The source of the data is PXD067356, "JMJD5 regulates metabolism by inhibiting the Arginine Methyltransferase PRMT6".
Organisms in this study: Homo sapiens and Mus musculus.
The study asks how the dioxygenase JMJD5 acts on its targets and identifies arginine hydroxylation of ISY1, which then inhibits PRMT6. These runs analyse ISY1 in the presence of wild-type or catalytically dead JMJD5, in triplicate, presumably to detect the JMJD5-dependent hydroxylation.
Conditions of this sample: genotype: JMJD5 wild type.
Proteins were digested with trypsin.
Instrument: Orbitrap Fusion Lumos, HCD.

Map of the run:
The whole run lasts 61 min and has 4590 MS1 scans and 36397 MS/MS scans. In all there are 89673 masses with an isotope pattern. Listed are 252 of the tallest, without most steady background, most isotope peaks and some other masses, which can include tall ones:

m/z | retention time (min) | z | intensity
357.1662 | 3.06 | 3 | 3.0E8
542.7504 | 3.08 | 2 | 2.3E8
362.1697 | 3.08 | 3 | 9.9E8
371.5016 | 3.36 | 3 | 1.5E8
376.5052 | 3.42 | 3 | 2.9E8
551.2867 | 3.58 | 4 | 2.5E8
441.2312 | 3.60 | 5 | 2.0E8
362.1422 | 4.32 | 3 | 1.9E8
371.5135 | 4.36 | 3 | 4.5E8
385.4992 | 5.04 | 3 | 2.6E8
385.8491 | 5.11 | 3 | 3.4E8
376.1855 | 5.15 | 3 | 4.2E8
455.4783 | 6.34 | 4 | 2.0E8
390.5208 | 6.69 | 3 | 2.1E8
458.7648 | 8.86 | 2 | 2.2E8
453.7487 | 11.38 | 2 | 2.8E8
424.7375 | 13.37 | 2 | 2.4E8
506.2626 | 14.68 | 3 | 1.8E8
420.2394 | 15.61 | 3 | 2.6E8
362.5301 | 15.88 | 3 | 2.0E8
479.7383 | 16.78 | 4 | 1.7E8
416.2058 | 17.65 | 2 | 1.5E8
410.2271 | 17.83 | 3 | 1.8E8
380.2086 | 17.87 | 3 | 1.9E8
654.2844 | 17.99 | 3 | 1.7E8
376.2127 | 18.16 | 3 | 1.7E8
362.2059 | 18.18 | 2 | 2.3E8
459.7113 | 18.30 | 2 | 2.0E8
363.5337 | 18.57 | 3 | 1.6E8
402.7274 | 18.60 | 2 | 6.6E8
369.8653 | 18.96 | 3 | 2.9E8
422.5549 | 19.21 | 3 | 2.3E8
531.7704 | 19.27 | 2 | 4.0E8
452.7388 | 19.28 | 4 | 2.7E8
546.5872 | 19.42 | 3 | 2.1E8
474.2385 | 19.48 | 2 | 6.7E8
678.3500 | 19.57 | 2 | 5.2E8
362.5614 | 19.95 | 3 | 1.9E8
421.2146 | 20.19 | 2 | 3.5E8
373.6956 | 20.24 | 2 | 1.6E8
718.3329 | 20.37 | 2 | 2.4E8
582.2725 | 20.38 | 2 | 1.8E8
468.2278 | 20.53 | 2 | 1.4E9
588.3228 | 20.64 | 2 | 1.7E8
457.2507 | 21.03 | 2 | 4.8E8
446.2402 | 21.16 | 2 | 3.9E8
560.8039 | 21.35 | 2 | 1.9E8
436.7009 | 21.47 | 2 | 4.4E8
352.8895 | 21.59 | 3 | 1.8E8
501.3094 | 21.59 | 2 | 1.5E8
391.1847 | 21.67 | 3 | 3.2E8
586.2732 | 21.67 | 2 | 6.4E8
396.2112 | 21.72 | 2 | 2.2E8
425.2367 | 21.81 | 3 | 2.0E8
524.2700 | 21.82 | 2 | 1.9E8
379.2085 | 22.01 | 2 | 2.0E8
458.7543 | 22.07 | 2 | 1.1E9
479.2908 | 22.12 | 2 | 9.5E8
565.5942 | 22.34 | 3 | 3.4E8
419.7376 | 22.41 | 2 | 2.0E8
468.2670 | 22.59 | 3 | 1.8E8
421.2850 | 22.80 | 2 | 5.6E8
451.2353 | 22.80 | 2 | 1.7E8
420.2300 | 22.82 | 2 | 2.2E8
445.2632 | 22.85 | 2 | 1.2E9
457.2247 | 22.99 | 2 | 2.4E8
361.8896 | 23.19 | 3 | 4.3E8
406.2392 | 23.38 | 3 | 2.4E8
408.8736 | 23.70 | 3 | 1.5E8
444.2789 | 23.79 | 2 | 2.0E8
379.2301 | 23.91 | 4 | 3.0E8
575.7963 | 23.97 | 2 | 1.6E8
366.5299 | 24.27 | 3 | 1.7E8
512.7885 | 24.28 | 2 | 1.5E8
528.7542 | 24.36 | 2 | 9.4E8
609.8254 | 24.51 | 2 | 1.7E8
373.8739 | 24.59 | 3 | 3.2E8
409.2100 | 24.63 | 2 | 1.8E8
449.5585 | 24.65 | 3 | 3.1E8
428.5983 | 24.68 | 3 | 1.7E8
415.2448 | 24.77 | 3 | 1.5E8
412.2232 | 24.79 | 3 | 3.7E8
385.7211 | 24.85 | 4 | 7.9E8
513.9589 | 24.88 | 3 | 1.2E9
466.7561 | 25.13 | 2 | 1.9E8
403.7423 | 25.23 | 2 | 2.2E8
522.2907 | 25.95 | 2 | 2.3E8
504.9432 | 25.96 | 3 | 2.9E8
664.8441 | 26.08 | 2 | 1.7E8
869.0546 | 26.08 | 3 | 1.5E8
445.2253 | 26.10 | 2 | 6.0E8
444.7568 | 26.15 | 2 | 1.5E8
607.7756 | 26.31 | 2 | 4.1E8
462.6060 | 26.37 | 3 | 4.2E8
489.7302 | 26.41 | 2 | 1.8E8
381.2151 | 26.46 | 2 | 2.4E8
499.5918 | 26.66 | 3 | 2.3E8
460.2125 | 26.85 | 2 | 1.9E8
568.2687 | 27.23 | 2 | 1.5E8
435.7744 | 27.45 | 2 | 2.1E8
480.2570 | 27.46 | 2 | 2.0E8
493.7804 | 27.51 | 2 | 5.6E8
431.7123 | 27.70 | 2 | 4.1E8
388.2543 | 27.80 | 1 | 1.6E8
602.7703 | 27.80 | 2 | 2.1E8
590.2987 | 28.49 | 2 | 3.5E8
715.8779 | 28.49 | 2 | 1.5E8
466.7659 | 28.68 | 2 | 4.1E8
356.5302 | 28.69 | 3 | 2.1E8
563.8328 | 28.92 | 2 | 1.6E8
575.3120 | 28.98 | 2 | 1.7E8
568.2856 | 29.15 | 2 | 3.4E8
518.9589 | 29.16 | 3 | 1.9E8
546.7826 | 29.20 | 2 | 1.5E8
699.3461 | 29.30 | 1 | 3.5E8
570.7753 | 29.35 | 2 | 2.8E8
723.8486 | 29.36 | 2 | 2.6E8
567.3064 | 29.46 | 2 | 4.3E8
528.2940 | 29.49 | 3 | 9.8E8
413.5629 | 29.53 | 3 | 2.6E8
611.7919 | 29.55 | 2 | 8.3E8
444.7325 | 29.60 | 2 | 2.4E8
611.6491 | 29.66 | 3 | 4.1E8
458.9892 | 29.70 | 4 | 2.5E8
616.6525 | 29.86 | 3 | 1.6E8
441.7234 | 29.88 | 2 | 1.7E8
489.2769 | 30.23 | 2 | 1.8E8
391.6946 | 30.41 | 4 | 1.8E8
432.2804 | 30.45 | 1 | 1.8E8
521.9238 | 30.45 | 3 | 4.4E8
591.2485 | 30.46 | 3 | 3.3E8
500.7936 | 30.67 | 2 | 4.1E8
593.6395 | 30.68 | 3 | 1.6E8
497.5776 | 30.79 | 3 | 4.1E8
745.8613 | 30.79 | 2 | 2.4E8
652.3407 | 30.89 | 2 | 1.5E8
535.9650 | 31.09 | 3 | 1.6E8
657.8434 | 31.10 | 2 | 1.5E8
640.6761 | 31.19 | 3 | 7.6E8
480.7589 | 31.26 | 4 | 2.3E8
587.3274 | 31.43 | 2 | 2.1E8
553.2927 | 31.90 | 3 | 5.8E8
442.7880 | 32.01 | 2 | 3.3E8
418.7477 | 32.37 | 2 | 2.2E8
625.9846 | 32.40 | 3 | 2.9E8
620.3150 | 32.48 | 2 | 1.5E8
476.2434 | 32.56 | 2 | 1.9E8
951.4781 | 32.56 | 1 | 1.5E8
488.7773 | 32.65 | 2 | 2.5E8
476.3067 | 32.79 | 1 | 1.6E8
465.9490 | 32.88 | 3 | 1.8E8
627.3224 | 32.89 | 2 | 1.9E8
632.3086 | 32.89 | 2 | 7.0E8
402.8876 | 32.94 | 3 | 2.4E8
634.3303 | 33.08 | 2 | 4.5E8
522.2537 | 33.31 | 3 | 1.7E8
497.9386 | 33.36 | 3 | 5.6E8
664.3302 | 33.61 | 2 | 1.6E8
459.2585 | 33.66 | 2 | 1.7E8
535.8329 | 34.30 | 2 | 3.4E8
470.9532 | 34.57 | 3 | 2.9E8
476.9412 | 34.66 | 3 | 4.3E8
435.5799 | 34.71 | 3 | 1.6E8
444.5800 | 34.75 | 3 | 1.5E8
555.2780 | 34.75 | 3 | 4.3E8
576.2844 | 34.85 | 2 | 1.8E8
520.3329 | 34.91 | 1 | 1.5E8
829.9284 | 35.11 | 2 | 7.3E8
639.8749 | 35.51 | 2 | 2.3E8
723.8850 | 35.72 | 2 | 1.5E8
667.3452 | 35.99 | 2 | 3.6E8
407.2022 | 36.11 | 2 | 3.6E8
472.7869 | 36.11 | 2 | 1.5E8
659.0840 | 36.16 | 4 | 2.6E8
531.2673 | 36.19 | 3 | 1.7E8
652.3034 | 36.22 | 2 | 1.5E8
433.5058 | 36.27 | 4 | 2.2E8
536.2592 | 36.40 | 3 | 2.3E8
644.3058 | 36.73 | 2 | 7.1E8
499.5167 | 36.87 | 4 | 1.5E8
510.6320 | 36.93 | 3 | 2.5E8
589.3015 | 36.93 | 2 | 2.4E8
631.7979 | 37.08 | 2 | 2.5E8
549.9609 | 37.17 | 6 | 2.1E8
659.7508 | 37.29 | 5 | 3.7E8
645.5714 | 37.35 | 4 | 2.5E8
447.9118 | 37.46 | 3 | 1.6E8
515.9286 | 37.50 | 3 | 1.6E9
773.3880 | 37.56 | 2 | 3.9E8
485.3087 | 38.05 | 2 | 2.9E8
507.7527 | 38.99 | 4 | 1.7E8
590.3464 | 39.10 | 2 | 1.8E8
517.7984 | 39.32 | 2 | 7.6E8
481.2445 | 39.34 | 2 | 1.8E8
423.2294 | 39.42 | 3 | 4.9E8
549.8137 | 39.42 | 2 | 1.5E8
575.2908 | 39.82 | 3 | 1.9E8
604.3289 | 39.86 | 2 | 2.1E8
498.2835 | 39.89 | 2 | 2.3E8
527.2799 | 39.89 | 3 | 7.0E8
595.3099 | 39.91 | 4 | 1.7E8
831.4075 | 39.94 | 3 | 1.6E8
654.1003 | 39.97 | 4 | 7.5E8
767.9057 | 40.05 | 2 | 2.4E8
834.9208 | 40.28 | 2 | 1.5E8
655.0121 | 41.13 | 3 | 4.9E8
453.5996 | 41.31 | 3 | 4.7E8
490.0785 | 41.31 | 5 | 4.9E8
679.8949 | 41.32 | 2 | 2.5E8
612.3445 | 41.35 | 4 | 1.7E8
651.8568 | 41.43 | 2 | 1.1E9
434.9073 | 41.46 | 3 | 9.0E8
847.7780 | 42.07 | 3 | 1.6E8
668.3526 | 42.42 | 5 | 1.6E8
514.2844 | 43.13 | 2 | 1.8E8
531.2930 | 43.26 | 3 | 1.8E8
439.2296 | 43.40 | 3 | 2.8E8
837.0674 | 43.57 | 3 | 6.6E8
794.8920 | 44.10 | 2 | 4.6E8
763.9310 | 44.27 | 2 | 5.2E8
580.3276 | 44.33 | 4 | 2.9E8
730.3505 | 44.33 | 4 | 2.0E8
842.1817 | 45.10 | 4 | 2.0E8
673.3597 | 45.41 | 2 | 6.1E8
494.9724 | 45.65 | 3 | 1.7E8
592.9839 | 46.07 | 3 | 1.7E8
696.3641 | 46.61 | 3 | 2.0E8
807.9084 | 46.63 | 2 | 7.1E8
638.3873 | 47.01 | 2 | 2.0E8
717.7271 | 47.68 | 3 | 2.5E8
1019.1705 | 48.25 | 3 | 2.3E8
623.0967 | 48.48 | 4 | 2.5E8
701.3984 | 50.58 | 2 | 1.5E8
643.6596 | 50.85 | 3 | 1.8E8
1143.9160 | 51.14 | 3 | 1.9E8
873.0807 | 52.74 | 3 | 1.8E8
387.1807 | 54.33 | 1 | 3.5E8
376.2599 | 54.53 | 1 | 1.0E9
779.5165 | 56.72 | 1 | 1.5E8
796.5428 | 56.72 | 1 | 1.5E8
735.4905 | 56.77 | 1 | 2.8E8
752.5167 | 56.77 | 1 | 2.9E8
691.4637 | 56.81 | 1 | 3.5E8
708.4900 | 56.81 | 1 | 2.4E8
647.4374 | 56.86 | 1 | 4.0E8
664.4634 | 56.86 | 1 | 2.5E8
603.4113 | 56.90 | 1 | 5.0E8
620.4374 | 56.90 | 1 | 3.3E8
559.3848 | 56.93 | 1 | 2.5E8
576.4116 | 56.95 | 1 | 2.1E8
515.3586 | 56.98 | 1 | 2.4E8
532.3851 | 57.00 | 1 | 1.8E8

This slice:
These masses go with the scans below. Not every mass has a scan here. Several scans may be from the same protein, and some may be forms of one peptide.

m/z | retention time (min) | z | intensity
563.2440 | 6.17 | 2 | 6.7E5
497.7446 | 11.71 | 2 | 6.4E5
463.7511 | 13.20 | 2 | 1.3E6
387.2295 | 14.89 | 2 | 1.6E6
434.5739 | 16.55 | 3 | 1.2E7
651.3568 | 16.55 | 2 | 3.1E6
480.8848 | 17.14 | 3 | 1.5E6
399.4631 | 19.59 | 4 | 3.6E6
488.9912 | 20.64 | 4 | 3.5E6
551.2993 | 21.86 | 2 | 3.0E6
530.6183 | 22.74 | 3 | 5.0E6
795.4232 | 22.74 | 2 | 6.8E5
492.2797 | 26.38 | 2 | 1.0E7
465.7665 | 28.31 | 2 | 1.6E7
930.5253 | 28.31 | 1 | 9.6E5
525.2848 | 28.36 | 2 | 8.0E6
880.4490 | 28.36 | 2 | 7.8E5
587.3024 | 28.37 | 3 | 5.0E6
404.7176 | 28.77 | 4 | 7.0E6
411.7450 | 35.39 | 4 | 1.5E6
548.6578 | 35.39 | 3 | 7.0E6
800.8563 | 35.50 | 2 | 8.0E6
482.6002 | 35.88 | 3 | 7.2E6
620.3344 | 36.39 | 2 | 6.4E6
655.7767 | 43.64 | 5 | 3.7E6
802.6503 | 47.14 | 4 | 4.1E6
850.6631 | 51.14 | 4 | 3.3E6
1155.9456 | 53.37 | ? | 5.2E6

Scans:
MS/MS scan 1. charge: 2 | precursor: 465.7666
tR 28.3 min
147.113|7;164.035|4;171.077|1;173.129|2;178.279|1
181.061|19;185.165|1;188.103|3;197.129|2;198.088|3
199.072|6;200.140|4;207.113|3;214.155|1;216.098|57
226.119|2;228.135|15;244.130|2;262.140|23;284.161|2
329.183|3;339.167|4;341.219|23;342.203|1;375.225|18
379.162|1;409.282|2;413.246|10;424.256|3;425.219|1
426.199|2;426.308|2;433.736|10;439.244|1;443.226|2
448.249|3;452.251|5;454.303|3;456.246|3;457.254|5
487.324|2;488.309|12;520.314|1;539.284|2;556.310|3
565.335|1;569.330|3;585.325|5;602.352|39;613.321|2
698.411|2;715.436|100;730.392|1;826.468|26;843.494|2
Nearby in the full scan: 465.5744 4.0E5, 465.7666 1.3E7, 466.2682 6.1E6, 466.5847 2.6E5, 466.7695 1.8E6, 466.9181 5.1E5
Peptide: SQINLIDK [99%]
From: NK-tumor recognition protein (NKTR, P30414)
Interpreted peaks:
147.113,y1
262.140,y2
375.225,y3
488.309,y4
602.352,y5
715.436,y6
843.494,y7
216.098,b2
329.183,b3
443.226,b4
556.310,b5
244.130,y2-H2O
585.325,y5-NH3
698.411,y6-NH3
826.468,y7-NH3
413.246,y7-H2O++
198.088,b2-H2O
199.072,b2-NH3
425.219,b4-H2O
426.199,b4-NH3
539.284,b5-NH3
188.103,a2
457.254,parent-NH3++
200.140,internal IN-CO
228.135,internal IN
341.219,internal INL
342.203,internal LID
454.303,internal INLI
456.246,internal NLID

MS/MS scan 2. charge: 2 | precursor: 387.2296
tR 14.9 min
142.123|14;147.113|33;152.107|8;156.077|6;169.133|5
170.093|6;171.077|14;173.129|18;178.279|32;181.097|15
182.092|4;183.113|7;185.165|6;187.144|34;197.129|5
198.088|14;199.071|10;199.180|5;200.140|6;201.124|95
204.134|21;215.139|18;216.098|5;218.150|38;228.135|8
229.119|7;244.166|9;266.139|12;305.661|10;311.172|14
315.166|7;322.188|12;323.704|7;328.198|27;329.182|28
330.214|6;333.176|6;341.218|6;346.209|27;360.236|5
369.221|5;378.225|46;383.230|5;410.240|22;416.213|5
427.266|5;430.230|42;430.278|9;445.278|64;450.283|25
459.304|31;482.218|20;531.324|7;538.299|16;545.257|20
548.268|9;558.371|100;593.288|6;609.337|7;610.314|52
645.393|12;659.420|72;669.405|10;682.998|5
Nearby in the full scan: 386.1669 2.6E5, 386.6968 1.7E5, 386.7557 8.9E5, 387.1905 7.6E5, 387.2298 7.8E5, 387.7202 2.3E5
Peptide: QSIVQAK [90%]
Interpreted peaks:
147.113,y1
218.150,y2
346.209,y3
445.278,y4
645.393,y6
216.098,b2
329.182,b3
200.140,y2-H2O
201.124,y2-NH3
328.198,y3-H2O
427.266,y4-H2O
198.088,b2-H2O
199.071,b2-NH3
311.172,b3-H2O
410.240,b4-H2O
538.299,b5-H2O
609.337,b6-H2O
378.225,parent-H2O++
228.135,internal VQ
341.218,internal IVQ

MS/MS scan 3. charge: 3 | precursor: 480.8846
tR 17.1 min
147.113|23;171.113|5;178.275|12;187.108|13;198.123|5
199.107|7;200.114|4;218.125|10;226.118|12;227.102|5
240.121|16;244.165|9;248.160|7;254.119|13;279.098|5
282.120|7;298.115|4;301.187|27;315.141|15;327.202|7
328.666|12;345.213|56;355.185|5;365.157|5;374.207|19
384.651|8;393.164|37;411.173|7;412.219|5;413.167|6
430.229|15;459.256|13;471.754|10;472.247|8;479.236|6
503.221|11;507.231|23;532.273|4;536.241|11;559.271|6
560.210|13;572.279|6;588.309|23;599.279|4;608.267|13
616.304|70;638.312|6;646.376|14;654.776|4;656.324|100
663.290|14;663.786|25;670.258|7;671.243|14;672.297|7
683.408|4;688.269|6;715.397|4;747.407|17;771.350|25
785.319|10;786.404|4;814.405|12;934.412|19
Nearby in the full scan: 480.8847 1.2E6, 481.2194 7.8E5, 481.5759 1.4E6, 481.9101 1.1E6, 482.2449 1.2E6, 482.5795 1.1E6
Peptide: PQSGHYDPEEGPK [99%]
From: Meiosis-specific coiled-coil domain-containing protein MEIOC (MEIOC, A2RUB1)
Interpreted peaks:
147.113,y1
244.165,y2
301.187,y3
430.229,y4
559.271,y5
656.324,y6
328.666,y6++
771.350,y7
934.412,y8
536.241,y9++
608.267,y11++
672.297,y12++
226.118,b2
507.231,b5
254.119,b5++
785.319,b7
393.164,b7++
412.219,y4-H2O
638.312,y6-H2O
663.290,y12-H2O++
663.786,y12-NH3++
384.651,b7-NH3++
198.123,a2
479.236,a5
199.107,internal PE-CO
227.102,internal PE
279.098,internal YD
282.120,internal SGH
413.167,internal PEEG

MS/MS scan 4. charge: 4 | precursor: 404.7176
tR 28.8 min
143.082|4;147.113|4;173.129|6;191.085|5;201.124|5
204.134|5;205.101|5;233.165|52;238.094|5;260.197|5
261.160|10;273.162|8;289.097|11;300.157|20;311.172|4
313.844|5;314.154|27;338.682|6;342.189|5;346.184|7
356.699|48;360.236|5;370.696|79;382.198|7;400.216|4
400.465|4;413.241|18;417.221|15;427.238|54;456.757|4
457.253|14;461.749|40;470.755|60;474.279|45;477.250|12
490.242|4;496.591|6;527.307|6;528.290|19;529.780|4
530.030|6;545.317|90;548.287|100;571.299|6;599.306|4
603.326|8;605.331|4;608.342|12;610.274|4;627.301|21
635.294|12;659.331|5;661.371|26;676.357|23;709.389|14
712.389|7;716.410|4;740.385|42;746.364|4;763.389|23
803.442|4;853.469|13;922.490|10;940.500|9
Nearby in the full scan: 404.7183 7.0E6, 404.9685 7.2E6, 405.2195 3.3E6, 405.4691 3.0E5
Peptide: HDRAFLLSMANRGK [99%]
From: NK-tumor recognition protein (NKTR, P30414)
Interpreted peaks:
147.113,y1
204.134,y2
360.236,y3
474.279,y4
545.317,y5
273.162,y5++
676.357,y6
338.682,y6++
763.389,y7
382.198,y7++
205.101,b3++
627.301,b5
314.154,b5++
740.385,b6
370.696,b6++
853.469,b7
427.238,b7++
940.500,b8
470.755,b8++
457.253,y4-NH3
528.290,y5-NH3
659.331,y6-NH3
746.364,y7-NH3
610.274,b5-NH3
922.490,b8-H2O
461.749,b8-H2O++
599.306,a5
712.389,a6
400.216,parent-H2O++++
400.465,parent-NH3++++
173.129,internal LS-CO
201.124,internal LS
233.165,internal FL-CO
261.160,internal FL
342.189,internal ANR
490.242,internal DRAF

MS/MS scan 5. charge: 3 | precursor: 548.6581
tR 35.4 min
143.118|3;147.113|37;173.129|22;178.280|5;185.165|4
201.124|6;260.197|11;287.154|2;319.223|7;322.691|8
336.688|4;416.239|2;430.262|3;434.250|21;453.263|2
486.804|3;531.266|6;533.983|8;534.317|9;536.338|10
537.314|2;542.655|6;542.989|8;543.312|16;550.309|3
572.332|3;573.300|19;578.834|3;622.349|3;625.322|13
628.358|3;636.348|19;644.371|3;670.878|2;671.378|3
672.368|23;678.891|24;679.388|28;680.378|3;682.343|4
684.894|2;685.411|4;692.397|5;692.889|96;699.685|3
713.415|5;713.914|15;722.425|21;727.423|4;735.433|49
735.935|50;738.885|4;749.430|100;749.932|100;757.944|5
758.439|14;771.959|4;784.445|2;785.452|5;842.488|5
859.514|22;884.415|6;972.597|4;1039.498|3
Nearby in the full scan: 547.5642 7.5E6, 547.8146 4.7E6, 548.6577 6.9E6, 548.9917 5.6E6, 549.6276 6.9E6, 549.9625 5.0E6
Peptide: TVTRDVIGSRWLIK [99%]
From: Small ribosomal subunit protein uS9m (MRPS9, P82933)
Interpreted peaks:
147.113,y1
260.197,y2
859.514,y7
430.262,y7++
972.597,y8
486.804,y8++
536.338,y9++
722.425,y12++
771.959,y13++
201.124,b2
573.300,b5
287.154,b5++
672.368,b6
336.688,b6++
785.452,b7
543.312,b10++
636.348,b11++
692.889,b12++
749.430,b13++
713.415,y12-H2O++
713.914,y12-NH3++
173.129,a2
644.371,a6
542.655,parent-H2O+++
542.989,parent-NH3+++
749.932,b13++ isotope

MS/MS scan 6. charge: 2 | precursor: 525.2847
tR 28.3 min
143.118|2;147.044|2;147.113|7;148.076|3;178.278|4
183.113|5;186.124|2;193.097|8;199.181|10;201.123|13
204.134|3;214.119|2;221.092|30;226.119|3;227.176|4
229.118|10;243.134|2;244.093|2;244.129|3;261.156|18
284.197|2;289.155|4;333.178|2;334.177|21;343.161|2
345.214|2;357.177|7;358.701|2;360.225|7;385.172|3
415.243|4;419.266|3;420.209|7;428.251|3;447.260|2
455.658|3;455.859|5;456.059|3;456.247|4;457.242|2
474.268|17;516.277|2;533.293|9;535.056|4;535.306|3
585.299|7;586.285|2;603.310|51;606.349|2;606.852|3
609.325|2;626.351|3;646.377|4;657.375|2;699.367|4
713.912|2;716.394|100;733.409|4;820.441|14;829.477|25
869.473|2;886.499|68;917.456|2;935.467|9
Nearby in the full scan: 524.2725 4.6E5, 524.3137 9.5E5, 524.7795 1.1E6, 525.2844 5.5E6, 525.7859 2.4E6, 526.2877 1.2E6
Peptide: YGIIENVNK [99%]
From: Meiosis-specific coiled-coil domain-containing protein MEIOC (MEIOC, A2RUB1)
Interpreted peaks:
147.113,y1
261.156,y2
360.225,y3
474.268,y4
603.310,y5
716.394,y6
358.701,y6++
829.477,y7
415.243,y7++
886.499,y8
221.092,b2
334.177,b3
447.260,b4
244.129,y2-NH3
457.242,y4-NH3
585.299,y5-H2O
586.285,y5-NH3
699.367,y6-NH3
869.473,y8-NH3
193.097,a2
419.266,a4
516.277,parent-H2O++
186.124,internal NV-CO
199.181,internal II-CO
214.119,internal NV
227.176,internal II
243.134,internal IE
244.093,internal EN
284.197,internal GII
343.161,internal ENV
357.177,internal IEN
456.247,internal IENV

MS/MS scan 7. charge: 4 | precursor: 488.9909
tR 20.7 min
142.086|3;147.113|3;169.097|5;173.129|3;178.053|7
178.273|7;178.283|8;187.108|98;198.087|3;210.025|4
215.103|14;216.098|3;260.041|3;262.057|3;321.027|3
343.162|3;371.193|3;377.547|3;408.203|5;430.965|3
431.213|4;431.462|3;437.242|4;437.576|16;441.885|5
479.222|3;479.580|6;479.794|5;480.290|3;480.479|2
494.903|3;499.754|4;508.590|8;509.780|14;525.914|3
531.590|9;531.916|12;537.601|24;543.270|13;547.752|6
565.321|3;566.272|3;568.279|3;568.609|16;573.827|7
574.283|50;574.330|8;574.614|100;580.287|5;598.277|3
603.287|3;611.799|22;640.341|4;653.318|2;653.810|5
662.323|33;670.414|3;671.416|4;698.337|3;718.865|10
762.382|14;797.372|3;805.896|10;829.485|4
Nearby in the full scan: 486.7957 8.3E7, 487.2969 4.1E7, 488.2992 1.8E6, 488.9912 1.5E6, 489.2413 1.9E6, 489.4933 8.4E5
Peptide: DVQSSLTHSSRDSYRSK [99%]
From: NK-tumor recognition protein (NKTR, P30414)
Interpreted peaks:
147.113,y1
640.341,y5
499.754,y8++
543.270,y9++
611.799,y10++
408.203,y10+++
662.323,y11++
441.885,y11+++
718.865,y12++
479.580,y12+++
762.382,y13++
508.590,y13+++
805.896,y14++
537.601,y14+++
580.287,y15+++
215.103,b2
343.162,b3
603.287,y10-NH3++
653.318,y11-H2O++
653.810,y11-NH3++
187.108,a2
198.087,internal QS-H2O
216.098,internal QS

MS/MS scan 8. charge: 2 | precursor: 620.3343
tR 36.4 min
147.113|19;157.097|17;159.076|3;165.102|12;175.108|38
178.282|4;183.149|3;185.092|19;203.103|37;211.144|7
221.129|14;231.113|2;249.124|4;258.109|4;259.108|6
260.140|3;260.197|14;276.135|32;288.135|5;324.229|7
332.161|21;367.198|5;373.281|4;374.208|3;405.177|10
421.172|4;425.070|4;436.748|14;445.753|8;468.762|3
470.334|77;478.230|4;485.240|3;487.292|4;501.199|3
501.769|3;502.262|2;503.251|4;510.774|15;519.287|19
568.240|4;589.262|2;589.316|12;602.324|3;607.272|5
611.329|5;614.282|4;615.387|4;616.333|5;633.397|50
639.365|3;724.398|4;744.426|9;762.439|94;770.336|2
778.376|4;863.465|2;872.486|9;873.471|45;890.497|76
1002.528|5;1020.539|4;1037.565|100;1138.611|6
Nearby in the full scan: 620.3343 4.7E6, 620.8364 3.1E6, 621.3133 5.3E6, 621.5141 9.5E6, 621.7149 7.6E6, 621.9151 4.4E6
Peptide: TTFQEYPLIK [99%]
From: Meiosis-specific coiled-coil domain-containing protein MEIOC (MEIOC, A2RUB1)
Interpreted peaks:
147.113,y1
260.197,y2
373.281,y3
470.334,y4
633.397,y5
762.439,y6
890.497,y7
445.753,y7++
1037.565,y8
519.287,y8++
1138.611,y9
203.103,b2
478.230,b4
607.272,b5
770.336,b6
744.426,y6-H2O
872.486,y7-H2O
873.471,y7-NH3
436.748,y7-H2O++
1020.539,y8-NH3
510.774,y8-NH3++
185.092,b2-H2O
332.161,b3-H2O
589.262,b5-H2O
175.108,a2
611.329,parent-H2O++
183.149,internal PL-CO
211.144,internal PL
221.129,internal TF-CO
231.113,internal TF-H2O
249.124,internal TF
258.109,internal QE
276.135,internal FQ
324.229,internal PLI
374.208,internal YPL
405.177,internal FQE
421.172,internal QEY
487.292,internal YPLI
503.251,internal EYPL
568.240,internal FQEY

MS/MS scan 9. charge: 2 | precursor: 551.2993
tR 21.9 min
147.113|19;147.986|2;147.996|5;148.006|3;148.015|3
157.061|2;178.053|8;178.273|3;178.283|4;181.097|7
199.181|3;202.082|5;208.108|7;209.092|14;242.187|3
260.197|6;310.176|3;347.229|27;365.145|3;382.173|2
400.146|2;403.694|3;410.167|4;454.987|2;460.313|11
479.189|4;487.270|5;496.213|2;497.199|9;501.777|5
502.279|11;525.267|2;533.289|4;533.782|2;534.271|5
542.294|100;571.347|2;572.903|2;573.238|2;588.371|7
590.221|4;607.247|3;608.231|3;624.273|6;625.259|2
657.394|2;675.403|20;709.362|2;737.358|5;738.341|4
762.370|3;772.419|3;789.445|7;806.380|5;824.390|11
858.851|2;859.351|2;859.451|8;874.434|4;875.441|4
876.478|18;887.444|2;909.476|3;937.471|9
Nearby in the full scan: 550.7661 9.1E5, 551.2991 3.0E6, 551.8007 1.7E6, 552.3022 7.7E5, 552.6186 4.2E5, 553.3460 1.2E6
Peptide: QPSNSQISIK [99%]
From: Meiosis-specific coiled-coil domain-containing protein MEIOC (MEIOC, A2RUB1)
Interpreted peaks:
147.113,y1
260.197,y2
347.229,y3
460.313,y4
588.371,y5
675.403,y6
789.445,y7
876.478,y8
487.270,y9++
242.187,y2-H2O
571.347,y5-NH3
657.394,y6-H2O
772.419,y7-NH3
859.451,y8-NH3
208.108,b2-H2O
209.092,b2-NH3
410.167,b4-NH3
496.213,b5-H2O
497.199,b5-NH3
624.273,b6-H2O
625.259,b6-NH3
737.358,b7-H2O
738.341,b7-NH3
824.390,b8-H2O
937.471,b9-H2O
542.294,parent-H2O++
202.082,internal SN

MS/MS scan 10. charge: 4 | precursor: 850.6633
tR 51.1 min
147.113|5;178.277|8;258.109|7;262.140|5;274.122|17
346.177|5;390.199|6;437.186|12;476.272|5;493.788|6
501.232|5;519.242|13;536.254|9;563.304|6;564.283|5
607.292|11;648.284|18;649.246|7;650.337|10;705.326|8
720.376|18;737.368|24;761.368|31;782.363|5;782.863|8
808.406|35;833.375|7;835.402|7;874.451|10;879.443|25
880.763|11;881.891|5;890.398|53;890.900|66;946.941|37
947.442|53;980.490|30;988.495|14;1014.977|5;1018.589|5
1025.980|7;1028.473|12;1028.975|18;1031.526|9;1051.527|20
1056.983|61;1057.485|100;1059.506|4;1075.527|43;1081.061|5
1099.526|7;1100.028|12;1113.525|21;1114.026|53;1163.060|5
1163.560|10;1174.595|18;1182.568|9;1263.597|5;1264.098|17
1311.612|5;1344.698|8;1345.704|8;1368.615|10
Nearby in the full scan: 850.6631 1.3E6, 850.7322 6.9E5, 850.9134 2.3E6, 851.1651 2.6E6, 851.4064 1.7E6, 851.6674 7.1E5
Peptide: NRIQTERNDYGSETDLYGLVSNILEEQDK [99%]
From: Meiosis-specific coiled-coil domain-containing protein MEIOC (MEIOC, A2RUB1)
Interpreted peaks:
147.113,y1
262.140,y2
390.199,y3
519.242,y4
648.284,y5
761.368,y6
874.451,y7
988.495,y8
1075.527,y9
1174.595,y10
1344.698,y12
564.283,b9++
782.363,b13++
890.398,b15++
946.941,b16++
1028.473,b17++
1056.983,b18++
1113.525,b19++
1163.060,b20++
1263.597,b22++
501.232,y4-H2O
881.891,b15-NH3++
782.863,b13++ isotope
890.900,b15++ isotope
947.442,b16++ isotope
1028.975,b17++ isotope
1057.485,b18++ isotope
1114.026,b19++ isotope
1163.560,b20++ isotope
1345.704,y12 isotope
Apparently also in the isolation window: LC(cam)YVALDFEQEMATAASSSSLEK, 3+, precursor 850.73. Ions: b2 274.122, b3 437.186, y4 476.272, b4 536.254, y5 563.304, b5 607.292, y6 650.337, b6 720.376, y7 737.368, y8 808.406, b7 835.402, y9 879.443, y10 980.490, y11 1051.527, y12 1182.568, y13 1311.612, b11 1368.615

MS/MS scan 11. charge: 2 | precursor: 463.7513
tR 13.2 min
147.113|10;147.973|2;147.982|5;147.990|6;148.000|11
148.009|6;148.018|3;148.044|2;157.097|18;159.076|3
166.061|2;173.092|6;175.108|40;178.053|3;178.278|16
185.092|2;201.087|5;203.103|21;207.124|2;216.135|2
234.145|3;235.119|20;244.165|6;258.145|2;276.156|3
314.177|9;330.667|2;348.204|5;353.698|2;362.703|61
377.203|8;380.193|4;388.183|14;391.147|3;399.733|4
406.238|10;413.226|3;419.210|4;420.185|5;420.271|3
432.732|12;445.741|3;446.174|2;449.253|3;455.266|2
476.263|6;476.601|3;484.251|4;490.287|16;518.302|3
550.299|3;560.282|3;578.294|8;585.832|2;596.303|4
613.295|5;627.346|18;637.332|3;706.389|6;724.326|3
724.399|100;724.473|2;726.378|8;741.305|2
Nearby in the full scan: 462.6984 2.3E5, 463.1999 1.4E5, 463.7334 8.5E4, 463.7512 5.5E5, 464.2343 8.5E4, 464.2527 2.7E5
Peptide: TTPHLTEK [99%]
From: Meiosis-specific coiled-coil domain-containing protein MEIOC (MEIOC, A2RUB1)
Interpreted peaks:
147.113,y1
276.156,y2
377.203,y3
490.287,y4
627.346,y5
314.177,y5++
724.399,y6
362.703,y6++
413.226,y7++
203.103,b2
550.299,b5
258.145,y2-H2O
706.389,y6-H2O
353.698,y6-H2O++
185.092,b2-H2O
175.108,a2
207.124,internal PH-CO
235.119,internal PH
348.204,internal PHL
449.253,internal TPHL
578.294,internal PHLTE

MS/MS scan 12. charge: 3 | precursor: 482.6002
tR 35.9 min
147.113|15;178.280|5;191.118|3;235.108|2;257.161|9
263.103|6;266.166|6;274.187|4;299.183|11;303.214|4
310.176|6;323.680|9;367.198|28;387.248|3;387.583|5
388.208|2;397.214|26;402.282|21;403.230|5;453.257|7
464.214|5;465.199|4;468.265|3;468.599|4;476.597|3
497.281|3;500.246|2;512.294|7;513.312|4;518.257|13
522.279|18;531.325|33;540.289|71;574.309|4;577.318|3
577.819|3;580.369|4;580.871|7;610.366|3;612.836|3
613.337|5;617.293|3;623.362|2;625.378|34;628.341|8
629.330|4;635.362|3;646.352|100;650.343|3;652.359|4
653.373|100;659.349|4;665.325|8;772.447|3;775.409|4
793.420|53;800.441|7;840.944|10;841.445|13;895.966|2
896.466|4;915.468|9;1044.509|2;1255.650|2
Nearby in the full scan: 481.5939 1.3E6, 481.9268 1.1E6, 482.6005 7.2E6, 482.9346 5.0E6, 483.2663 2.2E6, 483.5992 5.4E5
Peptide: (carb)-VRPGSLFDEVRK [90%]
From: NK-tumor recognition protein (NKTR, P30414)
Interpreted peaks:
147.113,y1
303.214,y2
402.282,y3
531.325,y4
266.166,y4++
646.352,y5
323.680,y5++
793.420,y6
397.214,y6++
574.309,y10++
652.359,y11++
299.183,b2
453.257,b4
540.289,b5
653.373,b6
800.441,b7
915.468,b8
1044.509,b9
650.343,b11++
513.312,y4-H2O
257.161,y4-H2O++
628.341,y5-H2O
629.330,y5-NH3
775.409,y6-H2O
388.208,y6-H2O++
522.279,b5-H2O
635.362,b6-H2O
512.294,a5
625.378,a6
772.447,a7
476.597,parent-H2O+++
235.108,internal FD-CO
263.103,internal FD
500.246,internal DEVR
617.293,internal PGSLFD

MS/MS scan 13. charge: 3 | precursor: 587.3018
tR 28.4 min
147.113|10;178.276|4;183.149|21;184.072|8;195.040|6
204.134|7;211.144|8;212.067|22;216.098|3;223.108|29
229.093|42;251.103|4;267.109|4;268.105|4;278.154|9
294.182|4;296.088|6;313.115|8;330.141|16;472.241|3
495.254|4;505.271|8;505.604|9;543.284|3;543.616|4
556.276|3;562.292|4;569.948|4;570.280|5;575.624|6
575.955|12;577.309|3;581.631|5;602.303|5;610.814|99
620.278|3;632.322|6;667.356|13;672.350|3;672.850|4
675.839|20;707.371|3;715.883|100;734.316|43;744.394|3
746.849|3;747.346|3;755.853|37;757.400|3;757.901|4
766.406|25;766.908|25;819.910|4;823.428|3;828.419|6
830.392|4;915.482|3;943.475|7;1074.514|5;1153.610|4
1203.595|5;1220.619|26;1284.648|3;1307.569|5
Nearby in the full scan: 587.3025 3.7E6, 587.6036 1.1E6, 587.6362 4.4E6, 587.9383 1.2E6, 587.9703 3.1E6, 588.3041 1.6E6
Peptide: NNTPIPYRNQGNLMK [99%]
From: Meiosis-specific coiled-coil domain-containing protein MEIOC (MEIOC, A2RUB1)
Interpreted peaks:
147.113,y1
278.154,y2
1220.619,y10
610.814,y10++
667.356,y11++
715.883,y12++
766.406,y13++
823.428,y14++
229.093,b2
330.141,b3
943.475,y8-NH3
472.241,y8-NH3++
1203.595,y10-NH3
602.303,y10-NH3++
707.371,y12-NH3++
757.400,y13-H2O++
757.901,y13-NH3++
212.067,b2-NH3
313.115,b3-NH3
581.631,parent-NH3+++
183.149,internal PI-CO
211.144,internal PI
216.098,internal NT
766.908,y13++ isotope

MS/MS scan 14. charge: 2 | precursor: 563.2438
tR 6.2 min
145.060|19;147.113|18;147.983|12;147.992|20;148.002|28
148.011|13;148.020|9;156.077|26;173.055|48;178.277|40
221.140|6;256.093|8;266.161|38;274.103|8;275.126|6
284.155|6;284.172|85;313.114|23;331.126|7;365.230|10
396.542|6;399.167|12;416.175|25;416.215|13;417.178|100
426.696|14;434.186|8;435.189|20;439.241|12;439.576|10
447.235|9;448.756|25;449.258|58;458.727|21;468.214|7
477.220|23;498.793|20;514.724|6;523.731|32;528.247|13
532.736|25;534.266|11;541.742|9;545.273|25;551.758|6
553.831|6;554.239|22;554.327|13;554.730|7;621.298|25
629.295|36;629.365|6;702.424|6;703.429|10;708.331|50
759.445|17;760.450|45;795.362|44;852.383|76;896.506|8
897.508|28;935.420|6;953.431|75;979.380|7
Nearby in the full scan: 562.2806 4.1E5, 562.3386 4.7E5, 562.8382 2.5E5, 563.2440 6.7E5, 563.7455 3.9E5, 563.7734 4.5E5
Peptide: (carb)-ETGSSSSYHK [90%]
From: NK-tumor recognition protein (NKTR, P30414)
Interpreted peaks:
147.113,y1
284.172,y2
447.235,y3
534.266,y4
621.298,y5
708.331,y6
795.362,y7
852.383,y8
426.696,y8++
953.431,y9
477.220,y9++
173.055,b1
274.103,b2
331.126,b3
979.380,b9
266.161,y2-H2O
935.420,y9-H2O
468.214,y9-H2O++
256.093,b2-H2O
313.114,b3-H2O
145.060,a1
554.239,parent-H2O++
554.730,parent-NH3++

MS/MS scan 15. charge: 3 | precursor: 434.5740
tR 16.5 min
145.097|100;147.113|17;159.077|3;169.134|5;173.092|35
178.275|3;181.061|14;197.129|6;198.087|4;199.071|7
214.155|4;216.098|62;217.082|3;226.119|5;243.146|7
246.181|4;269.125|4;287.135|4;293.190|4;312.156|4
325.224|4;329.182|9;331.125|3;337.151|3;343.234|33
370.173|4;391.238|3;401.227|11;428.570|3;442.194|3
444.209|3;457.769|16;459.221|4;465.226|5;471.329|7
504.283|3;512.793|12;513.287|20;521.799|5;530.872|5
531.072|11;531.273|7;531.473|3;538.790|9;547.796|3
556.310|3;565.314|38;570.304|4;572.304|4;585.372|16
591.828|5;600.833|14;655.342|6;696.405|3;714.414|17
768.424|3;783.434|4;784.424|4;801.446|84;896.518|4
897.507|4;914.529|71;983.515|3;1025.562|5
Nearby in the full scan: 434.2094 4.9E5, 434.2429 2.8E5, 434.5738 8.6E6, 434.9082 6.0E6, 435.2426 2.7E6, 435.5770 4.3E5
Peptide: TASQLSENKPVK [99%]
From: NK-tumor recognition protein (NKTR, P30414)
Interpreted peaks:
147.113,y1
246.181,y2
343.234,y3
471.329,y4
585.372,y5
293.190,y5++
714.414,y6
801.446,y7
401.227,y7++
914.529,y8
457.769,y8++
521.799,y9++
565.314,y10++
600.833,y11++
173.092,b2
325.224,y3-H2O
696.405,y6-H2O
783.434,y7-H2O
784.424,y7-NH3
896.518,y8-H2O
897.507,y8-NH3
1025.562,y9-NH3
512.793,y9-H2O++
513.287,y9-NH3++
556.310,y10-H2O++
591.828,y11-H2O++
370.173,b4-H2O
145.097,a2
428.570,parent-H2O+++
159.077,internal AS
169.134,internal PV-CO
197.129,internal PV
198.087,internal SQ-H2O
199.071,internal SE-H2O
216.098,internal SQ
217.082,internal SE
243.146,internal NK
269.125,internal ASQ-H2O
287.135,internal ASQ
329.182,internal SQL
331.125,internal SEN
444.209,internal LSEN
459.221,internal SENK

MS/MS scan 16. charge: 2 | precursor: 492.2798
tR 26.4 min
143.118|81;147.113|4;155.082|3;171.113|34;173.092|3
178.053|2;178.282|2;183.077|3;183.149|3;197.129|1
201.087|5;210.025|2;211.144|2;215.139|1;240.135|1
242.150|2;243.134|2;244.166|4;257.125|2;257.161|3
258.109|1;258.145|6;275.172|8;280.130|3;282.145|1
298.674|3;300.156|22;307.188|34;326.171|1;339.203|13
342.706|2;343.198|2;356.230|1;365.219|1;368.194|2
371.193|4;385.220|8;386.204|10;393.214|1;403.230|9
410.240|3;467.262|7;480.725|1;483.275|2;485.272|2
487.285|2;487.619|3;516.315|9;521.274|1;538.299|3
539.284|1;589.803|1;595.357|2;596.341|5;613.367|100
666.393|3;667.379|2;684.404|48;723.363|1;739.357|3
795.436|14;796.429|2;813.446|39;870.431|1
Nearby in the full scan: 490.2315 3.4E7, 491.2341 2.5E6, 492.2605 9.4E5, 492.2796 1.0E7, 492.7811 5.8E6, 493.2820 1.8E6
Peptide: GLEAPLQQK [99%]
From: Meiosis-specific coiled-coil domain-containing protein MEIOC (MEIOC, A2RUB1)
Interpreted peaks:
147.113,y1
275.172,y2
403.230,y3
516.315,y4
613.367,y5
307.188,y5++
684.404,y6
342.706,y6++
813.446,y7
171.113,b2
300.156,b3
371.193,b4
257.161,y2-H2O
258.145,y2-NH3
385.220,y3-H2O
386.204,y3-NH3
596.341,y5-NH3
298.674,y5-NH3++
667.379,y6-NH3
795.436,y7-H2O
282.145,b3-H2O
143.118,a2
343.198,a4
483.275,parent-H2O++
173.092,internal EA-CO
183.077,internal EA-H2O
183.149,internal PL-CO
201.087,internal EA
211.144,internal PL
215.139,internal LE-CO
242.150,internal LQ
243.134,internal LE
257.125,internal QQ
339.203,internal PLQ
410.240,internal APLQ
467.262,internal PLQQ

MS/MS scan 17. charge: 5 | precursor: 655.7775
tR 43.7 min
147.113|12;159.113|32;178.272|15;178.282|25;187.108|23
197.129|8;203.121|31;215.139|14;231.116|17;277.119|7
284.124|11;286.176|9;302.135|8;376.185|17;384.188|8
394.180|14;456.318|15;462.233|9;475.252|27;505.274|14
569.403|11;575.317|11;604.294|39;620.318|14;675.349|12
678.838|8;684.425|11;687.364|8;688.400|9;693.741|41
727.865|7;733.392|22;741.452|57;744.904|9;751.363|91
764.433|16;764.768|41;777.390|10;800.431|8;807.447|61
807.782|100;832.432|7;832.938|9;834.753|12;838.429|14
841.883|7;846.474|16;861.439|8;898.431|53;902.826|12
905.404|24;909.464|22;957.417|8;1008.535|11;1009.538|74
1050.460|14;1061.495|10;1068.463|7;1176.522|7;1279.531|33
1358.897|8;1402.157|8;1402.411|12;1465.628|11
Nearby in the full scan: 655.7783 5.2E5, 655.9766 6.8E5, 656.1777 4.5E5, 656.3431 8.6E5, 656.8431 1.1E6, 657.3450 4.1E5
Peptide: none found

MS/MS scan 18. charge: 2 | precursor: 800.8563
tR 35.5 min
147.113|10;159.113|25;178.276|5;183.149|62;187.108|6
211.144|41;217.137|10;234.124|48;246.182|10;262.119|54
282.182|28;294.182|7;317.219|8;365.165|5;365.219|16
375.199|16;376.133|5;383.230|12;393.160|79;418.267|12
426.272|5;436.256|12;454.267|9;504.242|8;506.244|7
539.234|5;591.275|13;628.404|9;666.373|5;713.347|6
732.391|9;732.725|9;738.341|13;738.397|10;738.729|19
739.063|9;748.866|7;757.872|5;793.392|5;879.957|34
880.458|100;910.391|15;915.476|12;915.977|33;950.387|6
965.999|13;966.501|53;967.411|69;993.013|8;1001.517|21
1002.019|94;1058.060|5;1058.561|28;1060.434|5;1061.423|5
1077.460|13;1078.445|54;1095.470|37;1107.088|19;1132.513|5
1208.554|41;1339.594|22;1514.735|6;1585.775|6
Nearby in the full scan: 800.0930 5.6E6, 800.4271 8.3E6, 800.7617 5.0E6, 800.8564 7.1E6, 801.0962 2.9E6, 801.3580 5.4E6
Peptide: NFMIQGGDFSEGNGK [99%]
From: NK-tumor recognition protein (NKTR, P30414)
Interpreted peaks:
147.113,y1
375.199,y4
504.242,y5
591.275,y6
738.341,y7
910.391,y9
967.411,y10
1095.470,y11
1208.554,y12
1339.594,y13
262.119,b2
393.160,b3
506.244,b4
187.108,y2-NH3
950.387,y10-NH3
1077.460,y11-H2O
1078.445,y11-NH3
539.234,y11-H2O++
376.133,b3-NH3
234.124,a2
365.165,a3

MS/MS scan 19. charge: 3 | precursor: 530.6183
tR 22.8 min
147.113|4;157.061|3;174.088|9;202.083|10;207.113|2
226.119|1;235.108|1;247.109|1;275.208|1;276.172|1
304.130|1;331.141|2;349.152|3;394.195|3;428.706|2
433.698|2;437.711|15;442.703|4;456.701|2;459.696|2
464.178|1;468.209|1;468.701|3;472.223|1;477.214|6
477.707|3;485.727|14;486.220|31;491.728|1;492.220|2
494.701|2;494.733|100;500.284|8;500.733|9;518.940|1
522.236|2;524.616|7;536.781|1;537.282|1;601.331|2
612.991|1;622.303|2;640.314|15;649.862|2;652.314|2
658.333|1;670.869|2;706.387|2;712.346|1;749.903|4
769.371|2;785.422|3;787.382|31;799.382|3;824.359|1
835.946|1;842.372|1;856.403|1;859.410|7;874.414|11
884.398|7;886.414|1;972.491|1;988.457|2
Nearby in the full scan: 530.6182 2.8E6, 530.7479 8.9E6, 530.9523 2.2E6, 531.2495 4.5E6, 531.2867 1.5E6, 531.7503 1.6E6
Peptide: QYLRNSNLTPQQK [90%]
From: Meiosis-specific coiled-coil domain-containing protein MEIOC (MEIOC, A2RUB1)
Interpreted peaks:
147.113,y1
500.284,y4
601.331,y5
649.862,y11++
859.410,b7-NH3
972.491,b8-NH3
536.781,b9-H2O++
524.616,parent-H2O+++
537.282,b9-H2O++ isotope

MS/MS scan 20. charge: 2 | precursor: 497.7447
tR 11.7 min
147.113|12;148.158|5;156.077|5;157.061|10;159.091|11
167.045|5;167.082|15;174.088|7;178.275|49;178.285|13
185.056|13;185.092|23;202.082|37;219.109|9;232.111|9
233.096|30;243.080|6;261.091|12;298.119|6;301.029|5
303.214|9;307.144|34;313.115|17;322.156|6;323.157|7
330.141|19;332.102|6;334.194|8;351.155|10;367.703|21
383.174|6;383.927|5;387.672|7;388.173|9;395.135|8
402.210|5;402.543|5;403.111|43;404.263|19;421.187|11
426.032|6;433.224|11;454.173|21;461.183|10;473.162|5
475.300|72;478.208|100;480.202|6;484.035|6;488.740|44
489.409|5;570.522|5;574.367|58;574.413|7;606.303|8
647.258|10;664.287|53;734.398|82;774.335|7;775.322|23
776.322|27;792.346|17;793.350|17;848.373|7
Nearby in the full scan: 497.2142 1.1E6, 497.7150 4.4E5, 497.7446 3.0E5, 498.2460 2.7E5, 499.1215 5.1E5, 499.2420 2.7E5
Peptide: EMC(cam)VATRK [99%]
From: Meiosis-specific coiled-coil domain-containing protein MEIOC (MEIOC, A2RUB1)
Interpreted peaks:
147.113,y1
303.214,y2
404.263,y3
475.300,y4
574.367,y5
734.398,y6
367.703,y6++
433.224,y7++
261.091,b2
848.373,b7
243.080,b2-H2O
403.111,b3-H2O
233.096,a2
488.740,parent-H2O++
Apparently also in the isolation window: SNQWGNC(cam)K, 2+, precursor 497.21. Ions: b2 202.082, y2 307.144, b3 330.141, y3 421.187, y4 478.208, y5 664.287, y6 792.346

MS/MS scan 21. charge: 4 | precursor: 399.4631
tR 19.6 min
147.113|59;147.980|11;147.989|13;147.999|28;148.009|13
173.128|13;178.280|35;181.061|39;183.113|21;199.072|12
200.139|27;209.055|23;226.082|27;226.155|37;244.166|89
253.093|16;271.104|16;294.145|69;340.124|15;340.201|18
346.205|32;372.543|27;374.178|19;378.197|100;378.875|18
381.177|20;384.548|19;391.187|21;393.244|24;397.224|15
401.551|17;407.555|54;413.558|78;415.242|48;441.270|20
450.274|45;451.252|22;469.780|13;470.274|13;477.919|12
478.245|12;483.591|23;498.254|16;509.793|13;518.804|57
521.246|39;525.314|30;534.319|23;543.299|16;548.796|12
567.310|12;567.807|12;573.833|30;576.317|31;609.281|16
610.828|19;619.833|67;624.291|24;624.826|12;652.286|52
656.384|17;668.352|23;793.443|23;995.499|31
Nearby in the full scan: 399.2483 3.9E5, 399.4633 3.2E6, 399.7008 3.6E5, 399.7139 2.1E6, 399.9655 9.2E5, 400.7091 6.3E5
Peptide: ENLSDHLRNGSKPK [99%]
From: NK-tumor recognition protein (NKTR, P30414)
Interpreted peaks:
147.113,y1
244.166,y2
450.274,y8++
518.804,y9++
346.205,y9+++
576.317,y10++
384.548,y10+++
619.833,y11++
413.558,y11+++
451.252,y12+++
226.155,y2-H2O
441.270,y8-H2O++
509.793,y9-H2O++
567.310,y10-H2O++
567.807,y10-NH3++
610.828,y11-H2O++
226.082,b2-H2O
340.124,internal SDH

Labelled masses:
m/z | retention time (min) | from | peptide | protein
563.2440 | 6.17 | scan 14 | (carb)-ETGSSSSYHK | NKTR
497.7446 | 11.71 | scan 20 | EMC(cam)VATRK | MEIOC
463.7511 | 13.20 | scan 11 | TTPHLTEK | MEIOC
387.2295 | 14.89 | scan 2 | QSIVQAK | -
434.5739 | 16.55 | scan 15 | TASQLSENKPVK | NKTR
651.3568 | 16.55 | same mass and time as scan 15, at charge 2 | TASQLSENKPVK | NKTR
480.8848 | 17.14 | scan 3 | PQSGHYDPEEGPK | MEIOC
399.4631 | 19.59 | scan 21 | ENLSDHLRNGSKPK | NKTR
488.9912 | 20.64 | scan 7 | DVQSSLTHSSRDSYRSK | NKTR
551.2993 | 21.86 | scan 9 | QPSNSQISIK | MEIOC
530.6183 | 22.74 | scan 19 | QYLRNSNLTPQQK | MEIOC
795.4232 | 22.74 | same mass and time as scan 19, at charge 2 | QYLRNSNLTPQQK | MEIOC
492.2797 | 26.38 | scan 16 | GLEAPLQQK | MEIOC
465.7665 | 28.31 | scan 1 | SQINLIDK | NKTR
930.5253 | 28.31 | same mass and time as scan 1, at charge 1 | SQINLIDK | NKTR
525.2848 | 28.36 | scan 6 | YGIIENVNK | MEIOC
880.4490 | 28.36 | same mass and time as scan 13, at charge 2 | NNTPIPYRNQGNLMK | MEIOC
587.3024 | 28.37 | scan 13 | NNTPIPYRNQGNLMK | MEIOC
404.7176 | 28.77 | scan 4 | HDRAFLLSMANRGK | NKTR
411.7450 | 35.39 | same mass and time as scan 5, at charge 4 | TVTRDVIGSRWLIK | MRPS9
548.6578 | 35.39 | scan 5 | TVTRDVIGSRWLIK | MRPS9
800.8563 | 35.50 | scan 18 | NFMIQGGDFSEGNGK | NKTR
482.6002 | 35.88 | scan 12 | (carb)-VRPGSLFDEVRK | NKTR
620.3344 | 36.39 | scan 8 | TTFQEYPLIK | MEIOC
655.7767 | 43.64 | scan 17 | unlabelled | -
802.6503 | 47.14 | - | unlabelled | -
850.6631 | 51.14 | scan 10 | NRIQTERNDYGSETDLYGLVSNILEEQDK | MEIOC
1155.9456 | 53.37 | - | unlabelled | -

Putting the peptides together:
- Scans 1, 4, 7, 12, 14, 15, 18 and 21: 8 peptides of NK-tumor recognition protein (NKTR, P30414). These scans cover residues 70-84, 103-116, 506-522, 570-581, 657-666, 863-876, 1217-1224 and 1272-1283 of its 1462 residues.
- Scans 3, 6, 8, 9, 10, 11, 13, 16, 19 and 20: 10 peptides of Meiosis-specific coiled-coil domain-containing protein MEIOC (MEIOC, A2RUB1). These scans cover residues 109-147, 207-219, 258-267, 299-307, 397-404, 485-499, 597-605, 612-624 and 890-897 of its 952 residues.